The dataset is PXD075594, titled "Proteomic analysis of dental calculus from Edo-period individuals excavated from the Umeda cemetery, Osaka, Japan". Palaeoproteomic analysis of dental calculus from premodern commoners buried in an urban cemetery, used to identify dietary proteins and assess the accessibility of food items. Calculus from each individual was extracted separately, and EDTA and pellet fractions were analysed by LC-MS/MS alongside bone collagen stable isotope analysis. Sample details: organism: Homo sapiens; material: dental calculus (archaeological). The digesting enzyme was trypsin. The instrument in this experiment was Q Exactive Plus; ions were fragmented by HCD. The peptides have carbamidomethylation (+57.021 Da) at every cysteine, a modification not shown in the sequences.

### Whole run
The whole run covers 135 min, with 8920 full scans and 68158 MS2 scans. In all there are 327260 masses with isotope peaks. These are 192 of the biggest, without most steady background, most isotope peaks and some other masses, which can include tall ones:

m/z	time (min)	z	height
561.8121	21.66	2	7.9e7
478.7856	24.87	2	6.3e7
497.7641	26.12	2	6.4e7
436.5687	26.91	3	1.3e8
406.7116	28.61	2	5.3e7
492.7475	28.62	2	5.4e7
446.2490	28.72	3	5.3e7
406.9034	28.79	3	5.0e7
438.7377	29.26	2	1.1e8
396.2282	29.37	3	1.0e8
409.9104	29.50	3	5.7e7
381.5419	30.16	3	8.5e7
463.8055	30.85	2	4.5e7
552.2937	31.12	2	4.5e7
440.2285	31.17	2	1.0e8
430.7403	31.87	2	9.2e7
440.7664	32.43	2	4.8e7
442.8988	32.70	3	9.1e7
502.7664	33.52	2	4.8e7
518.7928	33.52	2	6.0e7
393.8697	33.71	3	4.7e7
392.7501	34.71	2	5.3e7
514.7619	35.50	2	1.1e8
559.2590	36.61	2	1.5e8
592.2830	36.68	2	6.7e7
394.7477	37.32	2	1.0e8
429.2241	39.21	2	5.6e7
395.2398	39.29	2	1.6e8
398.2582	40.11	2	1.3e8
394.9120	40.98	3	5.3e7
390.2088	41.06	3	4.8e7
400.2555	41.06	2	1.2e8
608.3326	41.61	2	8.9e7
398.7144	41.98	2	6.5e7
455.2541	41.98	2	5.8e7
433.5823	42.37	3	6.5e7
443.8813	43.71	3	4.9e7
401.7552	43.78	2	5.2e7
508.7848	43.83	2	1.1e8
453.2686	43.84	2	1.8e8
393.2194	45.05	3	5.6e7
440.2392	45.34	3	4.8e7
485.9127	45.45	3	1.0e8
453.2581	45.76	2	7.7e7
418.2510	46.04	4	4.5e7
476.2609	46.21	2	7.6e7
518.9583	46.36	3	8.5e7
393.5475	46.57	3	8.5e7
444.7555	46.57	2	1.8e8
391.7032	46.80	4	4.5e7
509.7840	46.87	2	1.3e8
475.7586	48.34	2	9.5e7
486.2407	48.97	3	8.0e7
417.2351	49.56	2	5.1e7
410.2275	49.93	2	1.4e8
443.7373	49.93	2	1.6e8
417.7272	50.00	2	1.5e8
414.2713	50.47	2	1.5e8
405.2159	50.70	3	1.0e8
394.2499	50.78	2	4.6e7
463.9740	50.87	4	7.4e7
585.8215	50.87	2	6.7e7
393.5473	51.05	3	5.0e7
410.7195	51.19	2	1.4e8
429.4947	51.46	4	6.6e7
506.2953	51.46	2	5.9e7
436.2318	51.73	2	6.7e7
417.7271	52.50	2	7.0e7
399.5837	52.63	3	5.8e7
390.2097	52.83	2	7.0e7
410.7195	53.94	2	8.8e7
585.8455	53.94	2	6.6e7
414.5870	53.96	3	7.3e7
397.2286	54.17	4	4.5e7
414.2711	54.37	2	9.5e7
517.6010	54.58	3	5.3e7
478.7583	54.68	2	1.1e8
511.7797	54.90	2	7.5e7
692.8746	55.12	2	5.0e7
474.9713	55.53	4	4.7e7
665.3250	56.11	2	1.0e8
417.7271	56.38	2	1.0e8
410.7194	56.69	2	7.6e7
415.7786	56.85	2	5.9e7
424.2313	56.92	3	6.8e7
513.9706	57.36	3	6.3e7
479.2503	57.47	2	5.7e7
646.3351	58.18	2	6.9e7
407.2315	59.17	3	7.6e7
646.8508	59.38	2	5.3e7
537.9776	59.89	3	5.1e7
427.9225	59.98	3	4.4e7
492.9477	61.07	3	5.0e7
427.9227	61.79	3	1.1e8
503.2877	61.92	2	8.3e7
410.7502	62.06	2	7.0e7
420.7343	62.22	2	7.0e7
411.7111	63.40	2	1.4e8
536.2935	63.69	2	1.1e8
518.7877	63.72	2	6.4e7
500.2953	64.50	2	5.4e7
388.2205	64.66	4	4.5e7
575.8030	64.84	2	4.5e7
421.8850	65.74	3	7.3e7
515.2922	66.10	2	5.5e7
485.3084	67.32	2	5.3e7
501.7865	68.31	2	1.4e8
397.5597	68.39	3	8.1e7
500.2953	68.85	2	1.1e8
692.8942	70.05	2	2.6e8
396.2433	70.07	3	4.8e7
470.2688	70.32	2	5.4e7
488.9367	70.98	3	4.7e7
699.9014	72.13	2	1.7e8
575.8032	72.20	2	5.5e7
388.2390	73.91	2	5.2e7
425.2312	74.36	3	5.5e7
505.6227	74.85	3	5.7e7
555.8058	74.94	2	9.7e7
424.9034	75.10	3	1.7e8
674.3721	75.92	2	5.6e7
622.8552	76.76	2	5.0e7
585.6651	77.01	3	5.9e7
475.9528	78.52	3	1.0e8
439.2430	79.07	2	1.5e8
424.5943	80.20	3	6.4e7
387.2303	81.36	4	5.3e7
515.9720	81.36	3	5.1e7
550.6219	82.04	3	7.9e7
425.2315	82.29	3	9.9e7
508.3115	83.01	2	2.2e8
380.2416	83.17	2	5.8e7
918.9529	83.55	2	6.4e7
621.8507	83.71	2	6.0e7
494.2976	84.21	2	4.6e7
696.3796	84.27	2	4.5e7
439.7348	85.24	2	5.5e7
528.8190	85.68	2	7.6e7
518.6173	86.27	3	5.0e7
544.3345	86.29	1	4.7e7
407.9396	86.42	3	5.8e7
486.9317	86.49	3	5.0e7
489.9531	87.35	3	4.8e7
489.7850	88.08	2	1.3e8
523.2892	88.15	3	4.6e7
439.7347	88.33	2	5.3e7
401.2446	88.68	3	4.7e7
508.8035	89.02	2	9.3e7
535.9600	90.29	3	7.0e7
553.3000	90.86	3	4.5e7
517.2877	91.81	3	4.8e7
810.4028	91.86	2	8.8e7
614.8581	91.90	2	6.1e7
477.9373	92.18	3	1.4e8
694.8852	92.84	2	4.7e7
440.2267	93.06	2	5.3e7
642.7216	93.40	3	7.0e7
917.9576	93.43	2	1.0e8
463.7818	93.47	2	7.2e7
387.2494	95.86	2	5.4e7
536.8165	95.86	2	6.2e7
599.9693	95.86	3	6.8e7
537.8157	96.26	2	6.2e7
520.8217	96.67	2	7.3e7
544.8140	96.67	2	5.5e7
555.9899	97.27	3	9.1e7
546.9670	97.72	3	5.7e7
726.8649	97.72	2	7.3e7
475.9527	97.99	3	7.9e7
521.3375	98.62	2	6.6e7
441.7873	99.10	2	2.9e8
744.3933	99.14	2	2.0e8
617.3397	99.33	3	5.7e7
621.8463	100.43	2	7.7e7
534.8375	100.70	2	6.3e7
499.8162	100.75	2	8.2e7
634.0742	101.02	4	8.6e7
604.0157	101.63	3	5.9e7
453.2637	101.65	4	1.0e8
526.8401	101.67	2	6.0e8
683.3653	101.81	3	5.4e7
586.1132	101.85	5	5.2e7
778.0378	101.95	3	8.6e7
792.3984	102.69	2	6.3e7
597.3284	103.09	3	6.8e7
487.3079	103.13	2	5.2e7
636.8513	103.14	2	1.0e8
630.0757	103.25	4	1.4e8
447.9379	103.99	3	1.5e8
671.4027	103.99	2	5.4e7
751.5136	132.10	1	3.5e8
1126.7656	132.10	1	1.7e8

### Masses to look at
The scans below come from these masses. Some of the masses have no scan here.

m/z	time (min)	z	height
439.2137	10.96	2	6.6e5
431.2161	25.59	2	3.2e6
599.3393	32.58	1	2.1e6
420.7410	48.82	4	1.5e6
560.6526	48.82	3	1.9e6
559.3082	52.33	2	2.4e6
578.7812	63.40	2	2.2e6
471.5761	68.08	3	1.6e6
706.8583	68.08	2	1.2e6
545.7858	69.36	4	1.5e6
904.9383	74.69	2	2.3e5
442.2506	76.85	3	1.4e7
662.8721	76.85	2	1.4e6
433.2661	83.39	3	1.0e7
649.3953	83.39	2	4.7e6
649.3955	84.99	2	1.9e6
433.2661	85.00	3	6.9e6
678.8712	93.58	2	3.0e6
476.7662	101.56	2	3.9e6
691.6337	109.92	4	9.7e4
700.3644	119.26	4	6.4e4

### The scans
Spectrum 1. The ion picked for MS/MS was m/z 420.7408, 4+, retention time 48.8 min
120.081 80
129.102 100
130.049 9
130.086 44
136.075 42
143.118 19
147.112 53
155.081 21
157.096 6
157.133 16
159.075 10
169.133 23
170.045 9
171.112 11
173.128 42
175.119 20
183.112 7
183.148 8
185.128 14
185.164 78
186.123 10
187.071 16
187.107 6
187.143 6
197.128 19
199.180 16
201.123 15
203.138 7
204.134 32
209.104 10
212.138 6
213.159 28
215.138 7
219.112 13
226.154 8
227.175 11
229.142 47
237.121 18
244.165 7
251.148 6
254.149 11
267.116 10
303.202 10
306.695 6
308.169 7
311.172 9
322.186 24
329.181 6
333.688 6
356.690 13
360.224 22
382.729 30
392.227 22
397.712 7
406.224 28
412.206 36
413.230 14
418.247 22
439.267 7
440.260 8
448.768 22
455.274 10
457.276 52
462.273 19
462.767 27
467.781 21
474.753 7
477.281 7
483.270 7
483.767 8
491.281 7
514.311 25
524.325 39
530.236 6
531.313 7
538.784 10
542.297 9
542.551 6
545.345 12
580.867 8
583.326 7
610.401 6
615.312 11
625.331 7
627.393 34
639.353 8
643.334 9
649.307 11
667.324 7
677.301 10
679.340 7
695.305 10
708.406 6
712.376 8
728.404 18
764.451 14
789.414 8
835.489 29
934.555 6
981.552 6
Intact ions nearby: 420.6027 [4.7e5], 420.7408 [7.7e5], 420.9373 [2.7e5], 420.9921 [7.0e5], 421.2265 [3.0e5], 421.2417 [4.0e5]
Annotated peaks: 129.102 (y(1)-H2O), 130.086 (y(1)-NH3), 147.112 (y(1)), 186.123 (y(2)-H2O), 187.107 (y(2)-NH3), 204.134 (y(2)), 229.142 (y(5)²⁺), 254.149 (int. PGV), 303.202 (y(3)), 311.172 (int. NPV), 356.690 (b(6)²⁺), 360.224 (y(4)), 397.712 (b(7)-NH3²⁺), 406.224 (b(7)²⁺), 457.276 (y(5)), 462.767 (b(8)²⁺), 483.270 (b(4)-H2O), 625.331 (y(7)-H2O), 643.334 (y(7)), 712.376 (b(6))
First choice: RTKN[Deamidated]NPVLIGEPGVGK (0.55); alternatively RTKNN[Deamidated]PVLIGEPGVGK (0.45)

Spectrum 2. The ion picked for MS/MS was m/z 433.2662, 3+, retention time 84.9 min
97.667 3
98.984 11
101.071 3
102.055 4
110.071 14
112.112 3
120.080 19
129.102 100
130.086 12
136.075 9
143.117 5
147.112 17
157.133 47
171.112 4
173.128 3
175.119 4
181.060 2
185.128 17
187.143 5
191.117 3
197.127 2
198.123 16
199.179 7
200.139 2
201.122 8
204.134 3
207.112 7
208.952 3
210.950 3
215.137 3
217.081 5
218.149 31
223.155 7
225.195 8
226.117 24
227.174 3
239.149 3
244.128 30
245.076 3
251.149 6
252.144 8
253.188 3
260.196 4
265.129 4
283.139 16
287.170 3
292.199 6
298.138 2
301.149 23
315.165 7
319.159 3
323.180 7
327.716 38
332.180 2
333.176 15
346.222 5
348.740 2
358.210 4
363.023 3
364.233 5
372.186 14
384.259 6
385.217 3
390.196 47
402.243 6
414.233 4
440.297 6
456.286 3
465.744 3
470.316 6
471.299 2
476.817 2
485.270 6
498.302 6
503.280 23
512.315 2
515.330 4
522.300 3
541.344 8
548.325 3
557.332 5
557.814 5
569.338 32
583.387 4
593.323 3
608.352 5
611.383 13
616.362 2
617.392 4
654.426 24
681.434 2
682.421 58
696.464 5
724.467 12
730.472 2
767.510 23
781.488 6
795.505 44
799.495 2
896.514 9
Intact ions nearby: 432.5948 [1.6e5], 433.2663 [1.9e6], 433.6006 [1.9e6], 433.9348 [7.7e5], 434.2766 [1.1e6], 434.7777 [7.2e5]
Annotated peaks: 102.055 (imm E), 157.133 (a(2)), 185.128 (b(2)), 200.139 (y(2)-H2O), 201.122 (y(2)-NH3), 218.149 (y(2)), 252.144 (y(5)²⁺), 301.149 (int. GDK), 315.165 (y(3)-H2O), 333.176 (y(3)), 372.186 (y(4)-H2O), 385.217 (int. VRE), 390.196 (y(4)), 414.233 (int. LGDK), 440.297 (b(4)), 485.270 (y(5)-H2O), 498.302 (int. LVRE), 503.280 (y(5)), 512.315 (int. RELL), 541.344 (a(5)), 548.325 (y(10)-H2O²⁺), 557.332 (y(10)²⁺), 569.338 (b(5)), 616.362 (y(6)), 654.426 (a(6)), 682.421 (b(6)), 767.510 (a(7)), 795.505 (b(7))
First choice: ALVRELLLGDKA (0.99)

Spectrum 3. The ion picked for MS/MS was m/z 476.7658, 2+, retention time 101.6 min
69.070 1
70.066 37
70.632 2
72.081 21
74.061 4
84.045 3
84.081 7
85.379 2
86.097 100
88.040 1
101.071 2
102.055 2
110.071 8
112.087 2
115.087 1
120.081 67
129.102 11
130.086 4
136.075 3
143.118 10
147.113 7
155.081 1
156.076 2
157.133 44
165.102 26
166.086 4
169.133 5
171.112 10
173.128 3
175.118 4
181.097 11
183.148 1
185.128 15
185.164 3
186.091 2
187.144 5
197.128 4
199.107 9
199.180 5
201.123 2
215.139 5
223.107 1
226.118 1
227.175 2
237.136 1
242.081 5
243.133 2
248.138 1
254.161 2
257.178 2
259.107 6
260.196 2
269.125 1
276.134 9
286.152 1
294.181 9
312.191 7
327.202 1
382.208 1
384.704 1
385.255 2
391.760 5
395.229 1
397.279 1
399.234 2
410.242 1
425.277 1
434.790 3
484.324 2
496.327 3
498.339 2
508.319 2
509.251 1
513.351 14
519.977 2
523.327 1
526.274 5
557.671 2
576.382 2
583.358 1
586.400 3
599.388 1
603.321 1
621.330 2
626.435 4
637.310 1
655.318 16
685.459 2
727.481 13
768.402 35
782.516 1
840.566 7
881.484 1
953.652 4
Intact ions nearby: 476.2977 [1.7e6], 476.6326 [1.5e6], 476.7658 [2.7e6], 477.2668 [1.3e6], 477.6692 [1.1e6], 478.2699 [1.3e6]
Annotated peaks: 84.045 (imm E-H2O), 86.097 (imm L/I), 102.055 (imm E), 112.087 (imm R-NH3), 120.081 (imm F), 157.133 (a(2)), 166.086 (y(1)), 185.128 (b(2)), 199.180 (int. LL-CO), 215.139 (int. LE-CO), 223.107 (y(2)), 227.175 (int. LL), 243.133 (int. LE), 286.152 (int. ER), 384.704 (y(6)²⁺), 399.234 (int. LER), 509.251 (y(4)-NH3), 526.274 (y(4)), 583.358 (b(5)), 637.310 (y(5)-H2O), 655.318 (y(5)), 768.402 (y(6)), 881.484 (y(7))
First choice: ALLERFGF (0.99)

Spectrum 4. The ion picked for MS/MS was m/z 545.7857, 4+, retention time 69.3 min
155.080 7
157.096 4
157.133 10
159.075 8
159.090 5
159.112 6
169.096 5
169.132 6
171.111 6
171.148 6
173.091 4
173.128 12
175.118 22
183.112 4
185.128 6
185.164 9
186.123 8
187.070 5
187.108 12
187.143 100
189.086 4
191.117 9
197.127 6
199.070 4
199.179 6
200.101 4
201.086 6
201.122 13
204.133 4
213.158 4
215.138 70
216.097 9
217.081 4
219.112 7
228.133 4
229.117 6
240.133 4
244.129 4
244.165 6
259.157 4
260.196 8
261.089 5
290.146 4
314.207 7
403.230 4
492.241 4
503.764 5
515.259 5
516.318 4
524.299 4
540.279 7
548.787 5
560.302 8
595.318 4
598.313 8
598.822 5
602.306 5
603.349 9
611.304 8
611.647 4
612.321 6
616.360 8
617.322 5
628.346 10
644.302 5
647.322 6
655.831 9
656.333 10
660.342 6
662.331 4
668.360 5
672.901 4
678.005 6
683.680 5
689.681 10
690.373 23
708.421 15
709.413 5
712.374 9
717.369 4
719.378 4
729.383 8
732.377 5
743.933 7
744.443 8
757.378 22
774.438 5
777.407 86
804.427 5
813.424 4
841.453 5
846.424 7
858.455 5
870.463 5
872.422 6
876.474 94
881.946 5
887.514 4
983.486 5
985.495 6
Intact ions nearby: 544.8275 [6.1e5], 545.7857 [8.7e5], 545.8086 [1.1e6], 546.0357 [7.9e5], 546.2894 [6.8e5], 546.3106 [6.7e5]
Annotated peaks: 186.123 (b(3)²⁺), 187.143 (a(2)), 197.127 (b(2)-H2O), 200.101 (y(2)-H2O), 201.086 (y(2)-NH3), 215.138 (b(2)), 492.241 (y(8)²⁺), 515.259 (int. TREQ), 540.279 (y(9)-NH3²⁺), 548.787 (y(9)²⁺), 598.313 (y(10)²⁺), 611.304 (b(5)-NH3), 628.346 (b(5)), 647.322 (y(11)-NH3²⁺), 655.831 (y(11)²⁺), 656.333 (y(11)²⁺ M+1), 689.681 (y(17)³⁺), 712.374 (y(12)²⁺), 729.383 (a(6)), 757.378 (b(6)), 846.424 (y(7)), 870.463 (b(7)), 983.486 (y(8)), 985.495 (b(8))
First choice: LTREQQ[Deamidated]LDVLHRTFHSQA (0.80); alternatively LTREQ[Deamidated]QLDVLHRTFHSQA (0.15)

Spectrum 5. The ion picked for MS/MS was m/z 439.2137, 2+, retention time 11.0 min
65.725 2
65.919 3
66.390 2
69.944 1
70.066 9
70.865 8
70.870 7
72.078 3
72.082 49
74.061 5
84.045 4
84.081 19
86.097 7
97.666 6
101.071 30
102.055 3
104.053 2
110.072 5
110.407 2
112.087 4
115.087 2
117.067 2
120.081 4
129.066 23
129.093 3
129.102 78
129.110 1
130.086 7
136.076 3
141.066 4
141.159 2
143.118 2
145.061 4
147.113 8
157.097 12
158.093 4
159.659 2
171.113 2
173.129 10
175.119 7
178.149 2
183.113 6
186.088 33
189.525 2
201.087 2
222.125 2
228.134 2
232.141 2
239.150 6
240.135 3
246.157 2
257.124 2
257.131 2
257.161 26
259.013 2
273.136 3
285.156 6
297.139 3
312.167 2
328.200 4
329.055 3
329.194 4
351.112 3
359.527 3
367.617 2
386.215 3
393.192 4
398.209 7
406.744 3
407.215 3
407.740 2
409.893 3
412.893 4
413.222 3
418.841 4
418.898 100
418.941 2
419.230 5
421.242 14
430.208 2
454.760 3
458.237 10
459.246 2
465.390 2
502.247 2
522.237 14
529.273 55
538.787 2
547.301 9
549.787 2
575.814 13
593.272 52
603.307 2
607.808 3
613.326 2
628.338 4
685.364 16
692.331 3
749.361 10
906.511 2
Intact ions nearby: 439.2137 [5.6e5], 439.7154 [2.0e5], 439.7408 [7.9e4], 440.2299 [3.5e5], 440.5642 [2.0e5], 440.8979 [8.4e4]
Annotated peaks: 72.082 (imm V), 84.045 (imm E-H2O), 101.071 (a(2)), 102.055 (imm E), 104.053 (imm M), 112.087 (imm R-NH3), 129.066 (b(2)), 158.093 (a(3)), 175.119 (y(1)), 186.088 (b(3)), 228.134 (int. AGV), 246.157 (y(2)), 257.161 (a(4)), 285.156 (b(4)), 297.139 (y(5)²⁺), 329.194 (y(3)-CH4SO), 393.192 (y(3)), 407.215 (prec-CH4SO²⁺), 430.208 (prec-H2O²⁺), 458.237 (y(4)-CH4SO), 522.237 (y(4)), 529.273 (y(5)-CH4SO), 593.272 (y(5)), 628.338 (y(6)-CH4SO), 685.364 (y(7)-CH4SO), 749.361 (y(7))
First choice: GAGVAEM[Oxidation]AR (0.50); alternatively GAGVAEMSR (0.50)

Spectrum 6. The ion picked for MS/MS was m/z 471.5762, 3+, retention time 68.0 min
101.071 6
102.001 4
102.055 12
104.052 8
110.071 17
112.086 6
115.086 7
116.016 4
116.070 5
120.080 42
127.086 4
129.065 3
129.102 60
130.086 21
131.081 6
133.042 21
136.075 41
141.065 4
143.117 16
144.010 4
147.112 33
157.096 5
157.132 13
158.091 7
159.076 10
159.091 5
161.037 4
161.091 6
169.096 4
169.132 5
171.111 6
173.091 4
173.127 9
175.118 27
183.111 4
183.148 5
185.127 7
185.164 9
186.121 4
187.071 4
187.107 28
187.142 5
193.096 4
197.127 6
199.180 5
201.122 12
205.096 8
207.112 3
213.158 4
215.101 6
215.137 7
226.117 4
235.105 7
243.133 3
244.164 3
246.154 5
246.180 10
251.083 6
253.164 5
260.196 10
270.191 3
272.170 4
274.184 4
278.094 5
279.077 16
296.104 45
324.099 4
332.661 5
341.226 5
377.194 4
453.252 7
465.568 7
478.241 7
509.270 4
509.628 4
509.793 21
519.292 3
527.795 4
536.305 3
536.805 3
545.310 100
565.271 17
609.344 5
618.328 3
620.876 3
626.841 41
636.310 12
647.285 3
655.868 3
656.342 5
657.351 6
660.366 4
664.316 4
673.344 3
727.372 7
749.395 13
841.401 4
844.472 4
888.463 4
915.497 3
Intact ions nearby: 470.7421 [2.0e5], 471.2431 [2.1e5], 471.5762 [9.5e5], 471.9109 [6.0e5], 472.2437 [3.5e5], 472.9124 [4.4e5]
Annotated peaks: 104.052 (imm M), 112.086 (imm R-NH3), 131.081 (int. AS-CO), 133.042 (a(1)), 136.075 (imm Y), 141.065 (int. AS-H2O), 157.132 (int. AL-CO), 158.091 (y(1)-NH3), 159.076 (int. AS), 175.118 (y(1)), 185.127 (int. AL), 207.112 (int. YA-CO), 235.105 (int. YA), 246.154 (y(2)), 270.191 (int. LR), 296.104 (a(2)), 324.099 (b(2)), 332.661 (b(5)²⁺), 341.226 (int. ALR), 377.194 (y(3)), 453.252 (y(8)²⁺), 465.568 (prec-H2O³⁺), 478.241 (y(4)), 509.793 (y(9)²⁺), 536.305 (y(10)-H2O²⁺), 536.805 (y(10)-H2O²⁺ M+1), 545.310 (y(10)²⁺), 565.271 (y(5)), 618.328 (y(11)-NH3²⁺), 626.841 (y(11)²⁺), 636.310 (y(6)), 664.316 (b(5)), 749.395 (y(7)), 888.463 (y(8)-NH3)
First choice: CYALRIASTMAR (0.99)

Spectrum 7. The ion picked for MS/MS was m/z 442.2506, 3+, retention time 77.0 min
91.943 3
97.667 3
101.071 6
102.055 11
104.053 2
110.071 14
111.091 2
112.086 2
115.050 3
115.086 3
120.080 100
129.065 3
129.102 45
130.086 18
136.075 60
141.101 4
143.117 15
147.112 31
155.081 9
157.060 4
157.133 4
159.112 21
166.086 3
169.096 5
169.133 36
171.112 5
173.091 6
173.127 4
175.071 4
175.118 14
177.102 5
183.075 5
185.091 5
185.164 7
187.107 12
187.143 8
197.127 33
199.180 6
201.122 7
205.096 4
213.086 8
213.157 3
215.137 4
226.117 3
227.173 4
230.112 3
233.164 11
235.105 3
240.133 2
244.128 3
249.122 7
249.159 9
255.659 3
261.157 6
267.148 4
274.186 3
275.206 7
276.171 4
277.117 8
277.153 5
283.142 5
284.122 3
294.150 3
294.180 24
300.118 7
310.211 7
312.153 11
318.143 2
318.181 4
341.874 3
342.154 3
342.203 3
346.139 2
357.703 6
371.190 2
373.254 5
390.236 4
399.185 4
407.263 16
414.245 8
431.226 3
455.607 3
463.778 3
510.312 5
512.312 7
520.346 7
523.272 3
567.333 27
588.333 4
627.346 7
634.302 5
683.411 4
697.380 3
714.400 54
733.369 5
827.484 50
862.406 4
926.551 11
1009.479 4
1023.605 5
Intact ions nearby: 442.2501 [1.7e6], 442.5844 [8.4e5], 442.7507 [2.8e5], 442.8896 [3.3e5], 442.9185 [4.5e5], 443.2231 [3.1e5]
Annotated peaks: 110.071 (imm H), 112.086 (imm R-NH3), 120.080 (imm F), 159.112 (a(2)), 169.096 (b(2)-H2O), 175.118 (y(1)), 187.107 (b(2)), 255.659 (y(4)²⁺), 274.186 (y(2)), 284.122 (b(3)-H2O), 300.118 (int. SDP), 310.211 (int. PVI), 312.153 (int. DPV), 318.181 (int. IFG), 341.874 (y(9)³⁺), 342.154 (int. FGH), 357.703 (y(6)²⁺), 371.190 (a(4)), 373.254 (y(3)), 399.185 (b(4)), 414.245 (y(7)²⁺), 463.778 (y(8)²⁺), 510.312 (y(4)), 567.333 (y(5)), 697.380 (y(6)-NH3), 714.400 (y(6)), 827.484 (y(7)), 926.551 (y(8)), 1023.605 (y(9))
First choice: VSDPVIFGHVVR (0.99)

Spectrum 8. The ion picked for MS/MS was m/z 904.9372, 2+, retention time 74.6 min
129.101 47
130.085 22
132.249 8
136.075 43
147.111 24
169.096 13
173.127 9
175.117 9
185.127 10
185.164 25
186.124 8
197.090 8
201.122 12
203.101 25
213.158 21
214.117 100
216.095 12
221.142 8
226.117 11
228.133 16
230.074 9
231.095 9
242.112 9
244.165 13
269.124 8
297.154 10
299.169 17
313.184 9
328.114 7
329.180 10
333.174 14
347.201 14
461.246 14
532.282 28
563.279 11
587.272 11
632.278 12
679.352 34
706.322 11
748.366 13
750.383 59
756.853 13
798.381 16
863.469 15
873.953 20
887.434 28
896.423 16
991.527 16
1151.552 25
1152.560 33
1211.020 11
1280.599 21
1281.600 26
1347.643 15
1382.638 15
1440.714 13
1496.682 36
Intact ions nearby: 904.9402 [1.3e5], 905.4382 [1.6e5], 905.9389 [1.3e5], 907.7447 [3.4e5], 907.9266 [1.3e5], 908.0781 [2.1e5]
Annotated peaks: 175.117 (y(1)), 186.124 (a(2)), 197.090 (b(2)-NH3), 214.117 (b(2)), 313.184 (b(3)), 347.201 (y(3)), 461.246 (y(4)), 532.282 (y(5)), 632.278 (y(11)-NH3²⁺), 679.352 (y(6)), 750.383 (y(7)), 798.381 (y(14)²⁺), 863.469 (y(8)), 896.423 (prec-NH3²⁺), 991.527 (y(9)), 1151.552 (y(10)), 1152.560 (y(10) M+1), 1280.599 (y(11)), 1281.600 (y(11) M+1), 1496.682 (y(13))
First choice: VNVN[Deamidated]TECQIAFANATR (0.75); alternatively VNVNTECQ[Deamidated]IAFANATR (0.05)

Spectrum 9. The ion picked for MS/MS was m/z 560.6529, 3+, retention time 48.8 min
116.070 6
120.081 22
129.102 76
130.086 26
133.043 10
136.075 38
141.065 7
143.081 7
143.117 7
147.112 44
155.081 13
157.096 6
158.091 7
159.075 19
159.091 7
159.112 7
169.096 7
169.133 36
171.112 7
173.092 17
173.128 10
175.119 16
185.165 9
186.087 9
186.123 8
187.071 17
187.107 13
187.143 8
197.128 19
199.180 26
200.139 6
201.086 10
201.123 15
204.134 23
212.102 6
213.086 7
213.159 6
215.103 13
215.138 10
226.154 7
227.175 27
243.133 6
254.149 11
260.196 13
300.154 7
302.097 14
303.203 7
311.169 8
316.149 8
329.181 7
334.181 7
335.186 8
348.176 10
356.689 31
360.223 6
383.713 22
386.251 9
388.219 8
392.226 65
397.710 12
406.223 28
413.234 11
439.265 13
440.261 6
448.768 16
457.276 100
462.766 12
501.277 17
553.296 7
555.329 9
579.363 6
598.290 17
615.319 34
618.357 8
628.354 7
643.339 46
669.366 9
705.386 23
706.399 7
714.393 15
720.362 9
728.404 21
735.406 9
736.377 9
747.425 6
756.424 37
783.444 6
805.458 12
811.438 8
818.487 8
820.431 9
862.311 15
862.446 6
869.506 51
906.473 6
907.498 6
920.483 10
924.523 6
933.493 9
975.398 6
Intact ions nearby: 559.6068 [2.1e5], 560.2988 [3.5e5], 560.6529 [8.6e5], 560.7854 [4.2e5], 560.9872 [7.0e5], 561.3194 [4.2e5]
Annotated peaks: 129.102 (y(1)-H2O), 130.086 (y(1)-NH3), 147.112 (y(1)), 186.123 (y(2)-H2O), 187.107 (y(2)-NH3), 204.134 (y(2)), 254.149 (int. PGV), 300.154 (int. IGE), 303.203 (y(3)), 311.169 (int. NPV), 348.176 (b(6)-NH3²⁺), 356.689 (b(6)²⁺), 360.223 (y(4)), 386.251 (b(3)), 397.710 (b(7)-NH3²⁺), 406.223 (b(7)²⁺), 457.276 (y(5)), 462.766 (b(8)²⁺), 501.277 (b(4)), 598.290 (b(5)-NH3), 615.319 (b(5)), 643.339 (y(7)), 756.424 (y(8)), 783.444 (a(7)), 811.438 (b(7)), 869.506 (y(9)), 907.498 (b(8)-NH3), 924.523 (b(8))
First choice: RTKN[Deamidated]NPVLIGEPGVGK (0.95)

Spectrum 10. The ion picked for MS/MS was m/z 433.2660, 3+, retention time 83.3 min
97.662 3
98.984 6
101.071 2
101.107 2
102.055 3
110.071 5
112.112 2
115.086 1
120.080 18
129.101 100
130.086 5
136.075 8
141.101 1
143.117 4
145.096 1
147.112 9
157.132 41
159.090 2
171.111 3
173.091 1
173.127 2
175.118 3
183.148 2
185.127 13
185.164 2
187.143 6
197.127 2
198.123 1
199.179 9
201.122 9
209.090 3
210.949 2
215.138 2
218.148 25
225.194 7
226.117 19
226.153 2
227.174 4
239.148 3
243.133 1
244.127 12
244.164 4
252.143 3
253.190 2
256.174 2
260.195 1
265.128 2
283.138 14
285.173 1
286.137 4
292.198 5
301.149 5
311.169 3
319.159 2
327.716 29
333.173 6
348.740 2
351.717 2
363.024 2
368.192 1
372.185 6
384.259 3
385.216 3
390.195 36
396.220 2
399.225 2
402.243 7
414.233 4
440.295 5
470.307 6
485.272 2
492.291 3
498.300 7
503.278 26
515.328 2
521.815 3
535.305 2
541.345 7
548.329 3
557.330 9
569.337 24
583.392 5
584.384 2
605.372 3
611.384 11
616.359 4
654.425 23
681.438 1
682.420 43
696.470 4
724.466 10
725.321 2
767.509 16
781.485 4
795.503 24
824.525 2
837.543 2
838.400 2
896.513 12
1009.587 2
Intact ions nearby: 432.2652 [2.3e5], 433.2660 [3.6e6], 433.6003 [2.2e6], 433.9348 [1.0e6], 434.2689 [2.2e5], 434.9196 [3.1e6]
Same precursor as scan 2, but 2 min earlier. Shared peaks include that scan's b(7), y(2), y(3), y(4), y(5), y(5)²⁺, y(6) and y(10)²⁺.
Annotated peaks: 101.107 (imm K), 102.055 (imm E), 157.132 (a(2)), 185.127 (b(2)), 201.122 (y(2)-NH3), 218.148 (y(2)), 252.143 (y(5)²⁺), 285.173 (b(5)²⁺), 286.137 (int. LGD), 301.149 (int. GDK), 333.173 (y(3)), 372.185 (y(4)-H2O), 385.216 (int. VRE), 390.195 (y(4)), 414.233 (int. LGDK), 440.295 (b(4)), 485.272 (y(5)-H2O), 498.300 (int. LVRE), 503.278 (y(5)), 541.345 (a(5)), 548.329 (y(10)-H2O²⁺), 557.330 (y(10)²⁺), 569.337 (b(5)), 616.359 (y(6)), 654.425 (a(6)), 682.420 (b(6)), 767.509 (a(7)), 795.503 (b(7))
First choice: ALVRELLLGDKA (0.99)

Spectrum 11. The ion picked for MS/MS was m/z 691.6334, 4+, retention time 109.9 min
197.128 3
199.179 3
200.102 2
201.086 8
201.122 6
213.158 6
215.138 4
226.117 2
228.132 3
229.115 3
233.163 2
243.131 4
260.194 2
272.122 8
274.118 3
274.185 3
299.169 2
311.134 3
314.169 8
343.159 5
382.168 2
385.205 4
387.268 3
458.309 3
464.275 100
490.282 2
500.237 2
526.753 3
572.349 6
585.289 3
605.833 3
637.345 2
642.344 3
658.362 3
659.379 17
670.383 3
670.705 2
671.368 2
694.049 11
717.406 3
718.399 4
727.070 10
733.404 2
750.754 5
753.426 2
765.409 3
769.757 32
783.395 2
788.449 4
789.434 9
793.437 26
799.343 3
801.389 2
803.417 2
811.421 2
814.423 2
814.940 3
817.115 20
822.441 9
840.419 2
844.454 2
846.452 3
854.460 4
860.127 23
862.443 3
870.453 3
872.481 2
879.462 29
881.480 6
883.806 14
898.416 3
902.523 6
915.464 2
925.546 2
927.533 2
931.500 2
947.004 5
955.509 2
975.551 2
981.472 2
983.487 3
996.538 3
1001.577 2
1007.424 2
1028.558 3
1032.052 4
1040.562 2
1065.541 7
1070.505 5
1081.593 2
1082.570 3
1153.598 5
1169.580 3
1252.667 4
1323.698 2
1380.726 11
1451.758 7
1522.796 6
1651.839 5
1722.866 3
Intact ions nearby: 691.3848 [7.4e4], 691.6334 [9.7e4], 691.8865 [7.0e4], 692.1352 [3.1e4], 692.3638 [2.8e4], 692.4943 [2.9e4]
Annotated peaks: 197.128 (int. VP), 200.102 (int. AQ), 201.086 (int. AE), 201.122 (int. DI-CO), 215.138 (int. LE-CO), 228.132 (int. GAV), 229.115 (int. DI), 243.131 (int. LE), 272.122 (int. AEA), 299.169 (int. AGAV), 314.169 (b(3)), 343.159 (int. AEAA), 385.205 (b(4)), 464.275 (y(9)²⁺), 605.833 (y(12)²⁺), 637.345 (y(18)³⁺), 658.362 (y(7)), 694.049 (y(20)³⁺), 727.070 (y(21)³⁺), 750.754 (y(22)³⁺), 769.757 (y(23)³⁺), 793.437 (y(24)³⁺), 817.115 (y(25)³⁺), 860.127 (y(26)³⁺), 881.480 (y(17)-NH3²⁺), 883.806 (y(27)³⁺), 927.533 (y(9)), 947.004 (y(18)-NH3²⁺), 955.509 (y(18)²⁺), 996.538 (y(19)-NH3²⁺), 1032.052 (y(20)-NH3²⁺), 1040.562 (y(20)²⁺), 1081.593 (y(21)-NH3²⁺)
First choice: IAEAAGAVAVMALERVPADIRAQGGVAR isolated at M+1 (0.90)

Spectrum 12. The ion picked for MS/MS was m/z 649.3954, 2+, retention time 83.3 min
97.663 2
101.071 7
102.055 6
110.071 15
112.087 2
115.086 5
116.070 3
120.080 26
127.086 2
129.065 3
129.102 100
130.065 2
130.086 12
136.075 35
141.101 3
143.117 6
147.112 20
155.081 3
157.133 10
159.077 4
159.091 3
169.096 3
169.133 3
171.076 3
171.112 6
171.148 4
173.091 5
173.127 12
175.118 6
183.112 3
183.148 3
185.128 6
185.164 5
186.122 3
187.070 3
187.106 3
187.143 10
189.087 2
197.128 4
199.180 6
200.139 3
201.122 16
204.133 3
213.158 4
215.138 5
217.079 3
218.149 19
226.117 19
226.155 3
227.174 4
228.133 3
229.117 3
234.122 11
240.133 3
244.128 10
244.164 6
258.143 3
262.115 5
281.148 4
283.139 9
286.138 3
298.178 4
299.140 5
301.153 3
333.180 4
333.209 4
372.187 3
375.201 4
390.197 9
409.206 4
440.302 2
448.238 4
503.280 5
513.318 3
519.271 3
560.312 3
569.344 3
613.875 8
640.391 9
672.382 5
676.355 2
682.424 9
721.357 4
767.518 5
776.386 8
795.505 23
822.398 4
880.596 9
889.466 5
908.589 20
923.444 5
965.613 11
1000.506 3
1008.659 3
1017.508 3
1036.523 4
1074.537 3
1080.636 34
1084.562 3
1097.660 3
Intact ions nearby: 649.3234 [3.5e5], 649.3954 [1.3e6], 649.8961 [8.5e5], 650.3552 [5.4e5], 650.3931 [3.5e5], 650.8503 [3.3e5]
The same neutral mass as scan 10, at another charge and at about the same time. The peaks in common include that scan's b(2), b(5), b(6), b(7), y(2), y(4) and y(5).
Annotated peaks: 102.055 (imm E), 112.087 (imm R-NH3), 157.133 (a(2)), 185.128 (b(2)), 200.139 (y(2)-H2O), 201.122 (y(2)-NH3), 218.149 (y(2)), 286.138 (int. LGD), 372.187 (y(4)-H2O), 390.197 (y(4)), 503.280 (y(5)), 569.344 (b(5)), 613.875 (y(11)²⁺), 640.391 (prec-H2O²⁺), 682.424 (b(6)), 795.505 (b(7)), 880.596 (a(8)), 908.589 (b(8)), 965.613 (b(9)), 1080.636 (b(10))
First choice: ALVRELLLGDKA (0.99)

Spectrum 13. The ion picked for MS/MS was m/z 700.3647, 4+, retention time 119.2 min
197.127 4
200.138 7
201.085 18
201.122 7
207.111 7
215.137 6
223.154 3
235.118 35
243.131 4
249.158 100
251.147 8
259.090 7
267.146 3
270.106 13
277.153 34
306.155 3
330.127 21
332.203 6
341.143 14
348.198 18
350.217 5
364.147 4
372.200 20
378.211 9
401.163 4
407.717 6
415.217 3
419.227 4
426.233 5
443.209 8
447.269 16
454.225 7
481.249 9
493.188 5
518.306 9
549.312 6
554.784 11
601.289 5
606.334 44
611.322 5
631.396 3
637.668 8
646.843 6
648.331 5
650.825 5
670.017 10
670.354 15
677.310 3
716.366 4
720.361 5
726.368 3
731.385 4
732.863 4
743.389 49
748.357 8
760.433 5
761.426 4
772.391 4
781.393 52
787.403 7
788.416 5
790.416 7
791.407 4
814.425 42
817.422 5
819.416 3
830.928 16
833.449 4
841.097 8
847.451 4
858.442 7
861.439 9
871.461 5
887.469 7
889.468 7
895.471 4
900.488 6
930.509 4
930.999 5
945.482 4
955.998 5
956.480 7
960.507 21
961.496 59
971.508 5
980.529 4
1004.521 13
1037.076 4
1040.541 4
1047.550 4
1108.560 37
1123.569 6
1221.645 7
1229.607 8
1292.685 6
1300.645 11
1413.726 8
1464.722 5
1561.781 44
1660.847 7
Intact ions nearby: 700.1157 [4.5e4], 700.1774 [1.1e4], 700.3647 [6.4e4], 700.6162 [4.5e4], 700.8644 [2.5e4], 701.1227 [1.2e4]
Annotated peaks: 197.127 (int. VP), 201.085 (int. AE), 215.137 (int. EI-CO), 223.154 (int. HL-CO), 235.118 (int. PH), 243.131 (int. EI), 249.158 (a(2)), 251.147 (int. HL), 259.090 (int. EE), 270.106 (int. PGD), 277.153 (b(2)), 306.155 (int. APH), 330.127 (int. AEE), 341.143 (int. PGDA), 348.198 (int. PHL), 350.217 (int. HLV), 364.147 (int. YAE), 372.200 (y(6)²⁺), 407.717 (y(7)²⁺), 443.209 (int. AEEI), 447.269 (int. PHLV), 454.225 (int. PGDAL), 481.249 (y(8)²⁺), 493.188 (int. YAEE), 549.312 (y(4)), 554.784 (y(9)²⁺), 601.289 (int. PGDALF), 606.334 (y(5)), 611.322 (y(10)²⁺), 637.668 (y(17)³⁺), 646.843 (y(11)²⁺), 670.017 (y(18)³⁺), 670.354 (y(18)³⁺ M+1), 726.368 (y(6)-NH3), 732.863 (y(13)²⁺), 743.389 (y(6)), 781.393 (y(14)²⁺), 814.425 (y(7)), 817.422 (y(22)³⁺), 830.928 (y(15)²⁺), 841.097 (y(23)³⁺), 887.469 (y(16)²⁺), 955.998 (y(17)²⁺), 961.496 (y(8)), 1004.521 (y(18)²⁺), 1108.560 (y(9)), 1221.645 (y(10)), 1292.685 (y(11)), 1464.722 (y(13)), 1561.781 (y(14)), 1660.847 (y(15))
First choice: LYAEEIAPHLVPGDALFFAHGFNIR isolated at M+1 (0.99)

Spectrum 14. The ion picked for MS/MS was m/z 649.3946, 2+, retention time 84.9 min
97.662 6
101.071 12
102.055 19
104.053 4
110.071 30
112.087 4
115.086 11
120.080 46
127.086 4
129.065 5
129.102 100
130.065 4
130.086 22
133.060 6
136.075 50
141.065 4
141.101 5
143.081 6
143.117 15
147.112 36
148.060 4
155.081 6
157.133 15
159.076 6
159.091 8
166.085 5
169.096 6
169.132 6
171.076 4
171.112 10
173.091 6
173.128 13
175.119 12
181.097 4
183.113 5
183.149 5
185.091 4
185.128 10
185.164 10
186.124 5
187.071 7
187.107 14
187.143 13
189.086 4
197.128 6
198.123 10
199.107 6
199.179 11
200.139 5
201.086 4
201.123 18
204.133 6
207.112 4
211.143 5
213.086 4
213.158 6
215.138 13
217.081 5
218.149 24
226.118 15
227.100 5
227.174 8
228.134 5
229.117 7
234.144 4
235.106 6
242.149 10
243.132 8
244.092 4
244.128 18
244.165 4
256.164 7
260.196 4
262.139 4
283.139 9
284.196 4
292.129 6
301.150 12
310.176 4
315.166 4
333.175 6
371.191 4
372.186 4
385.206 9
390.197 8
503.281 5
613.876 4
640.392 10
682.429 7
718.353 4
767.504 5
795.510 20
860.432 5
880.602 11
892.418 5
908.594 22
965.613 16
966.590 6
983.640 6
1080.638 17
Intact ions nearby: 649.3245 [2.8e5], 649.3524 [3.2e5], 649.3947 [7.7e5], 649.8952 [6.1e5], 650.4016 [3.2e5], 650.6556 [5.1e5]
The same neutral mass as scan 10, in a different charge state, but 2 min later. The peaks in common include scan 10's b(2), b(6), b(7), y(2), y(3), y(4) and y(5).
Annotated peaks: 102.055 (imm E), 112.087 (imm R-NH3), 157.133 (a(2)), 185.128 (b(2)), 200.139 (y(2)-H2O), 201.123 (y(2)-NH3), 218.149 (y(2)), 284.196 (b(3)), 315.166 (y(3)-H2O), 333.175 (y(3)), 372.186 (y(4)-H2O), 390.197 (y(4)), 503.281 (y(5)), 613.876 (y(11)²⁺), 640.392 (prec-H2O²⁺), 682.429 (b(6)), 795.510 (b(7)), 880.602 (a(8)), 908.594 (b(8)), 965.613 (b(9)), 1080.638 (b(10))
First choice: ALVRELLLGDKA (0.99)

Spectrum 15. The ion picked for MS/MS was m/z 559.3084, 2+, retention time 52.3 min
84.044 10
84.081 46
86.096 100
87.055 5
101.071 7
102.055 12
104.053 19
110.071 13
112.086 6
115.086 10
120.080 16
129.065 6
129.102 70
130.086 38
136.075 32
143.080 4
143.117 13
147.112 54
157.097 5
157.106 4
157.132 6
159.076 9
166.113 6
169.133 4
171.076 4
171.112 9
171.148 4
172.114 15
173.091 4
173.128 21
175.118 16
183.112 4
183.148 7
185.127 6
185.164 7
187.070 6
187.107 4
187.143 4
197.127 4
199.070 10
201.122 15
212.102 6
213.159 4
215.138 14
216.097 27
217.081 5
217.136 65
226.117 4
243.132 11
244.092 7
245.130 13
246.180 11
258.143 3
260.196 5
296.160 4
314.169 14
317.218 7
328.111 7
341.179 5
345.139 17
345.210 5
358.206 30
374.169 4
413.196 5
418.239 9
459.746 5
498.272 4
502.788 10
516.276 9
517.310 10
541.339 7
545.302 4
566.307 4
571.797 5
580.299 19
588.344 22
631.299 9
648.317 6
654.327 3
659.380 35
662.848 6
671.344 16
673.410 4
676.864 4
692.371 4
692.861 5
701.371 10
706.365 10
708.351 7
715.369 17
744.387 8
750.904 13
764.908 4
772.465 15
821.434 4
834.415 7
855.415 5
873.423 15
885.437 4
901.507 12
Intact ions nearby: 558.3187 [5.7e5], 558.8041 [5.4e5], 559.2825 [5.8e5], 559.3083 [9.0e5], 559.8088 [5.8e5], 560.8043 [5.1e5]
Annotated peaks: 84.044 (imm E-H2O), 86.096 (imm L/I), 87.055 (imm N), 102.055 (imm E), 112.086 (imm R-NH3), 157.106 (y(1)-H2O), 175.118 (y(1)), 199.070 (b(2)-NH3), 216.097 (b(2)), 296.160 (int. ELA-H2O), 314.169 (int. ELA), 328.111 (b(3)-NH3), 345.139 (b(3)), 418.239 (y(4)), 517.310 (y(5)), 588.344 (y(6)), 659.380 (y(7)), 772.465 (y(8)), 901.507 (y(9))
First choice: TNELAAVTAAR isolated at M+1 (0.99)

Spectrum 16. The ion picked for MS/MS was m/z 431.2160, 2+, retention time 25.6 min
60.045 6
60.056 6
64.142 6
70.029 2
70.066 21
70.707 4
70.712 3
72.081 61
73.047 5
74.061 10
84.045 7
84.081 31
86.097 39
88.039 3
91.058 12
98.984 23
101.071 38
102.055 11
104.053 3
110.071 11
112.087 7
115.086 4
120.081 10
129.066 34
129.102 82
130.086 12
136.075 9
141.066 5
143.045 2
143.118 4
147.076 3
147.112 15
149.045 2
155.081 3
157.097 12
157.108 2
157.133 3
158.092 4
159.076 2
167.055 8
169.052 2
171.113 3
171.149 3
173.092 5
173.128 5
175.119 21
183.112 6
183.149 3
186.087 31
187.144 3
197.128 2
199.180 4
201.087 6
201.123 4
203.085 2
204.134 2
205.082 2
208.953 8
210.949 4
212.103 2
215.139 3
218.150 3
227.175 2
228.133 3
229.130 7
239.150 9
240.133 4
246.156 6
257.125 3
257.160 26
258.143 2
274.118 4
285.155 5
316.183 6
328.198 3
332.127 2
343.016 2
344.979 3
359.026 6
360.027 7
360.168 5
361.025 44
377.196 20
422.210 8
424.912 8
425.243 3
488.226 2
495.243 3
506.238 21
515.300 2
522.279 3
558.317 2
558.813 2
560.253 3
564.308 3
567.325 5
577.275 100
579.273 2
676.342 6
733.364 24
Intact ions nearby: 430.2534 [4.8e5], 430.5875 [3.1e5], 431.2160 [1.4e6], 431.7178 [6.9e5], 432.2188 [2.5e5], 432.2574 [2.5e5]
Annotated peaks: 72.081 (imm V), 84.045 (imm E-H2O), 101.071 (a(2)), 102.055 (imm E), 104.053 (imm M), 112.087 (imm R-NH3), 129.066 (b(2)), 157.108 (y(1)-H2O), 158.092 (a(3)), 175.119 (y(1)), 186.087 (b(3)), 228.133 (int. AGV), 229.130 (y(2)-NH3), 246.156 (y(2)), 257.160 (a(4)), 285.155 (b(4)), 332.127 (int. AEM), 360.168 (y(3)-NH3), 377.196 (y(3)), 422.210 (prec-H2O²⁺), 488.226 (y(4)-H2O), 506.238 (y(4)), 560.253 (y(5)-NH3), 577.275 (y(5)), 676.342 (y(6)), 733.364 (y(7))
First choice: GAGVAEMAR (0.99)

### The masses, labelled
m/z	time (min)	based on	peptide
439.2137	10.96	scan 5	GAGVAEM[Oxidation]AR (only a guess)
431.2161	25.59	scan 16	GAGVAEMAR
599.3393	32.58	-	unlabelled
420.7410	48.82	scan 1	RTKN[Deamidated]NPVLIGEPGVGK (site uncertain)
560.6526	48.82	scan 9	RTKN[Deamidated]NPVLIGEPGVGK
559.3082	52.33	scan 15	TNELAAVTAAR isolated at M+1
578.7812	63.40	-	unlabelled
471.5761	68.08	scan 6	CYALRIASTMAR
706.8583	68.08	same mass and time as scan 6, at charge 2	CYALRIASTMAR
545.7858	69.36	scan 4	LTREQQ[Deamidated]LDVLHRTFHSQA (site uncertain)
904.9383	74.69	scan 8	VNVN[Deamidated]TECQIAFANATR (uncertain)
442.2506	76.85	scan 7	VSDPVIFGHVVR
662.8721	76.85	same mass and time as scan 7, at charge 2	VSDPVIFGHVVR
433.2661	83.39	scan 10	ALVRELLLGDKA
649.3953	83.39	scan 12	ALVRELLLGDKA
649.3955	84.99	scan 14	ALVRELLLGDKA
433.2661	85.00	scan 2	ALVRELLLGDKA
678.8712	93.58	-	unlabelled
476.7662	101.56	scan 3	ALLERFGF
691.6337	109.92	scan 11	IAEAAGAVAVMALERVPADIRAQGGVAR isolated at M+1
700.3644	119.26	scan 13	LYAEEIAPHLVPGDALFFAHGFNIR isolated at M+1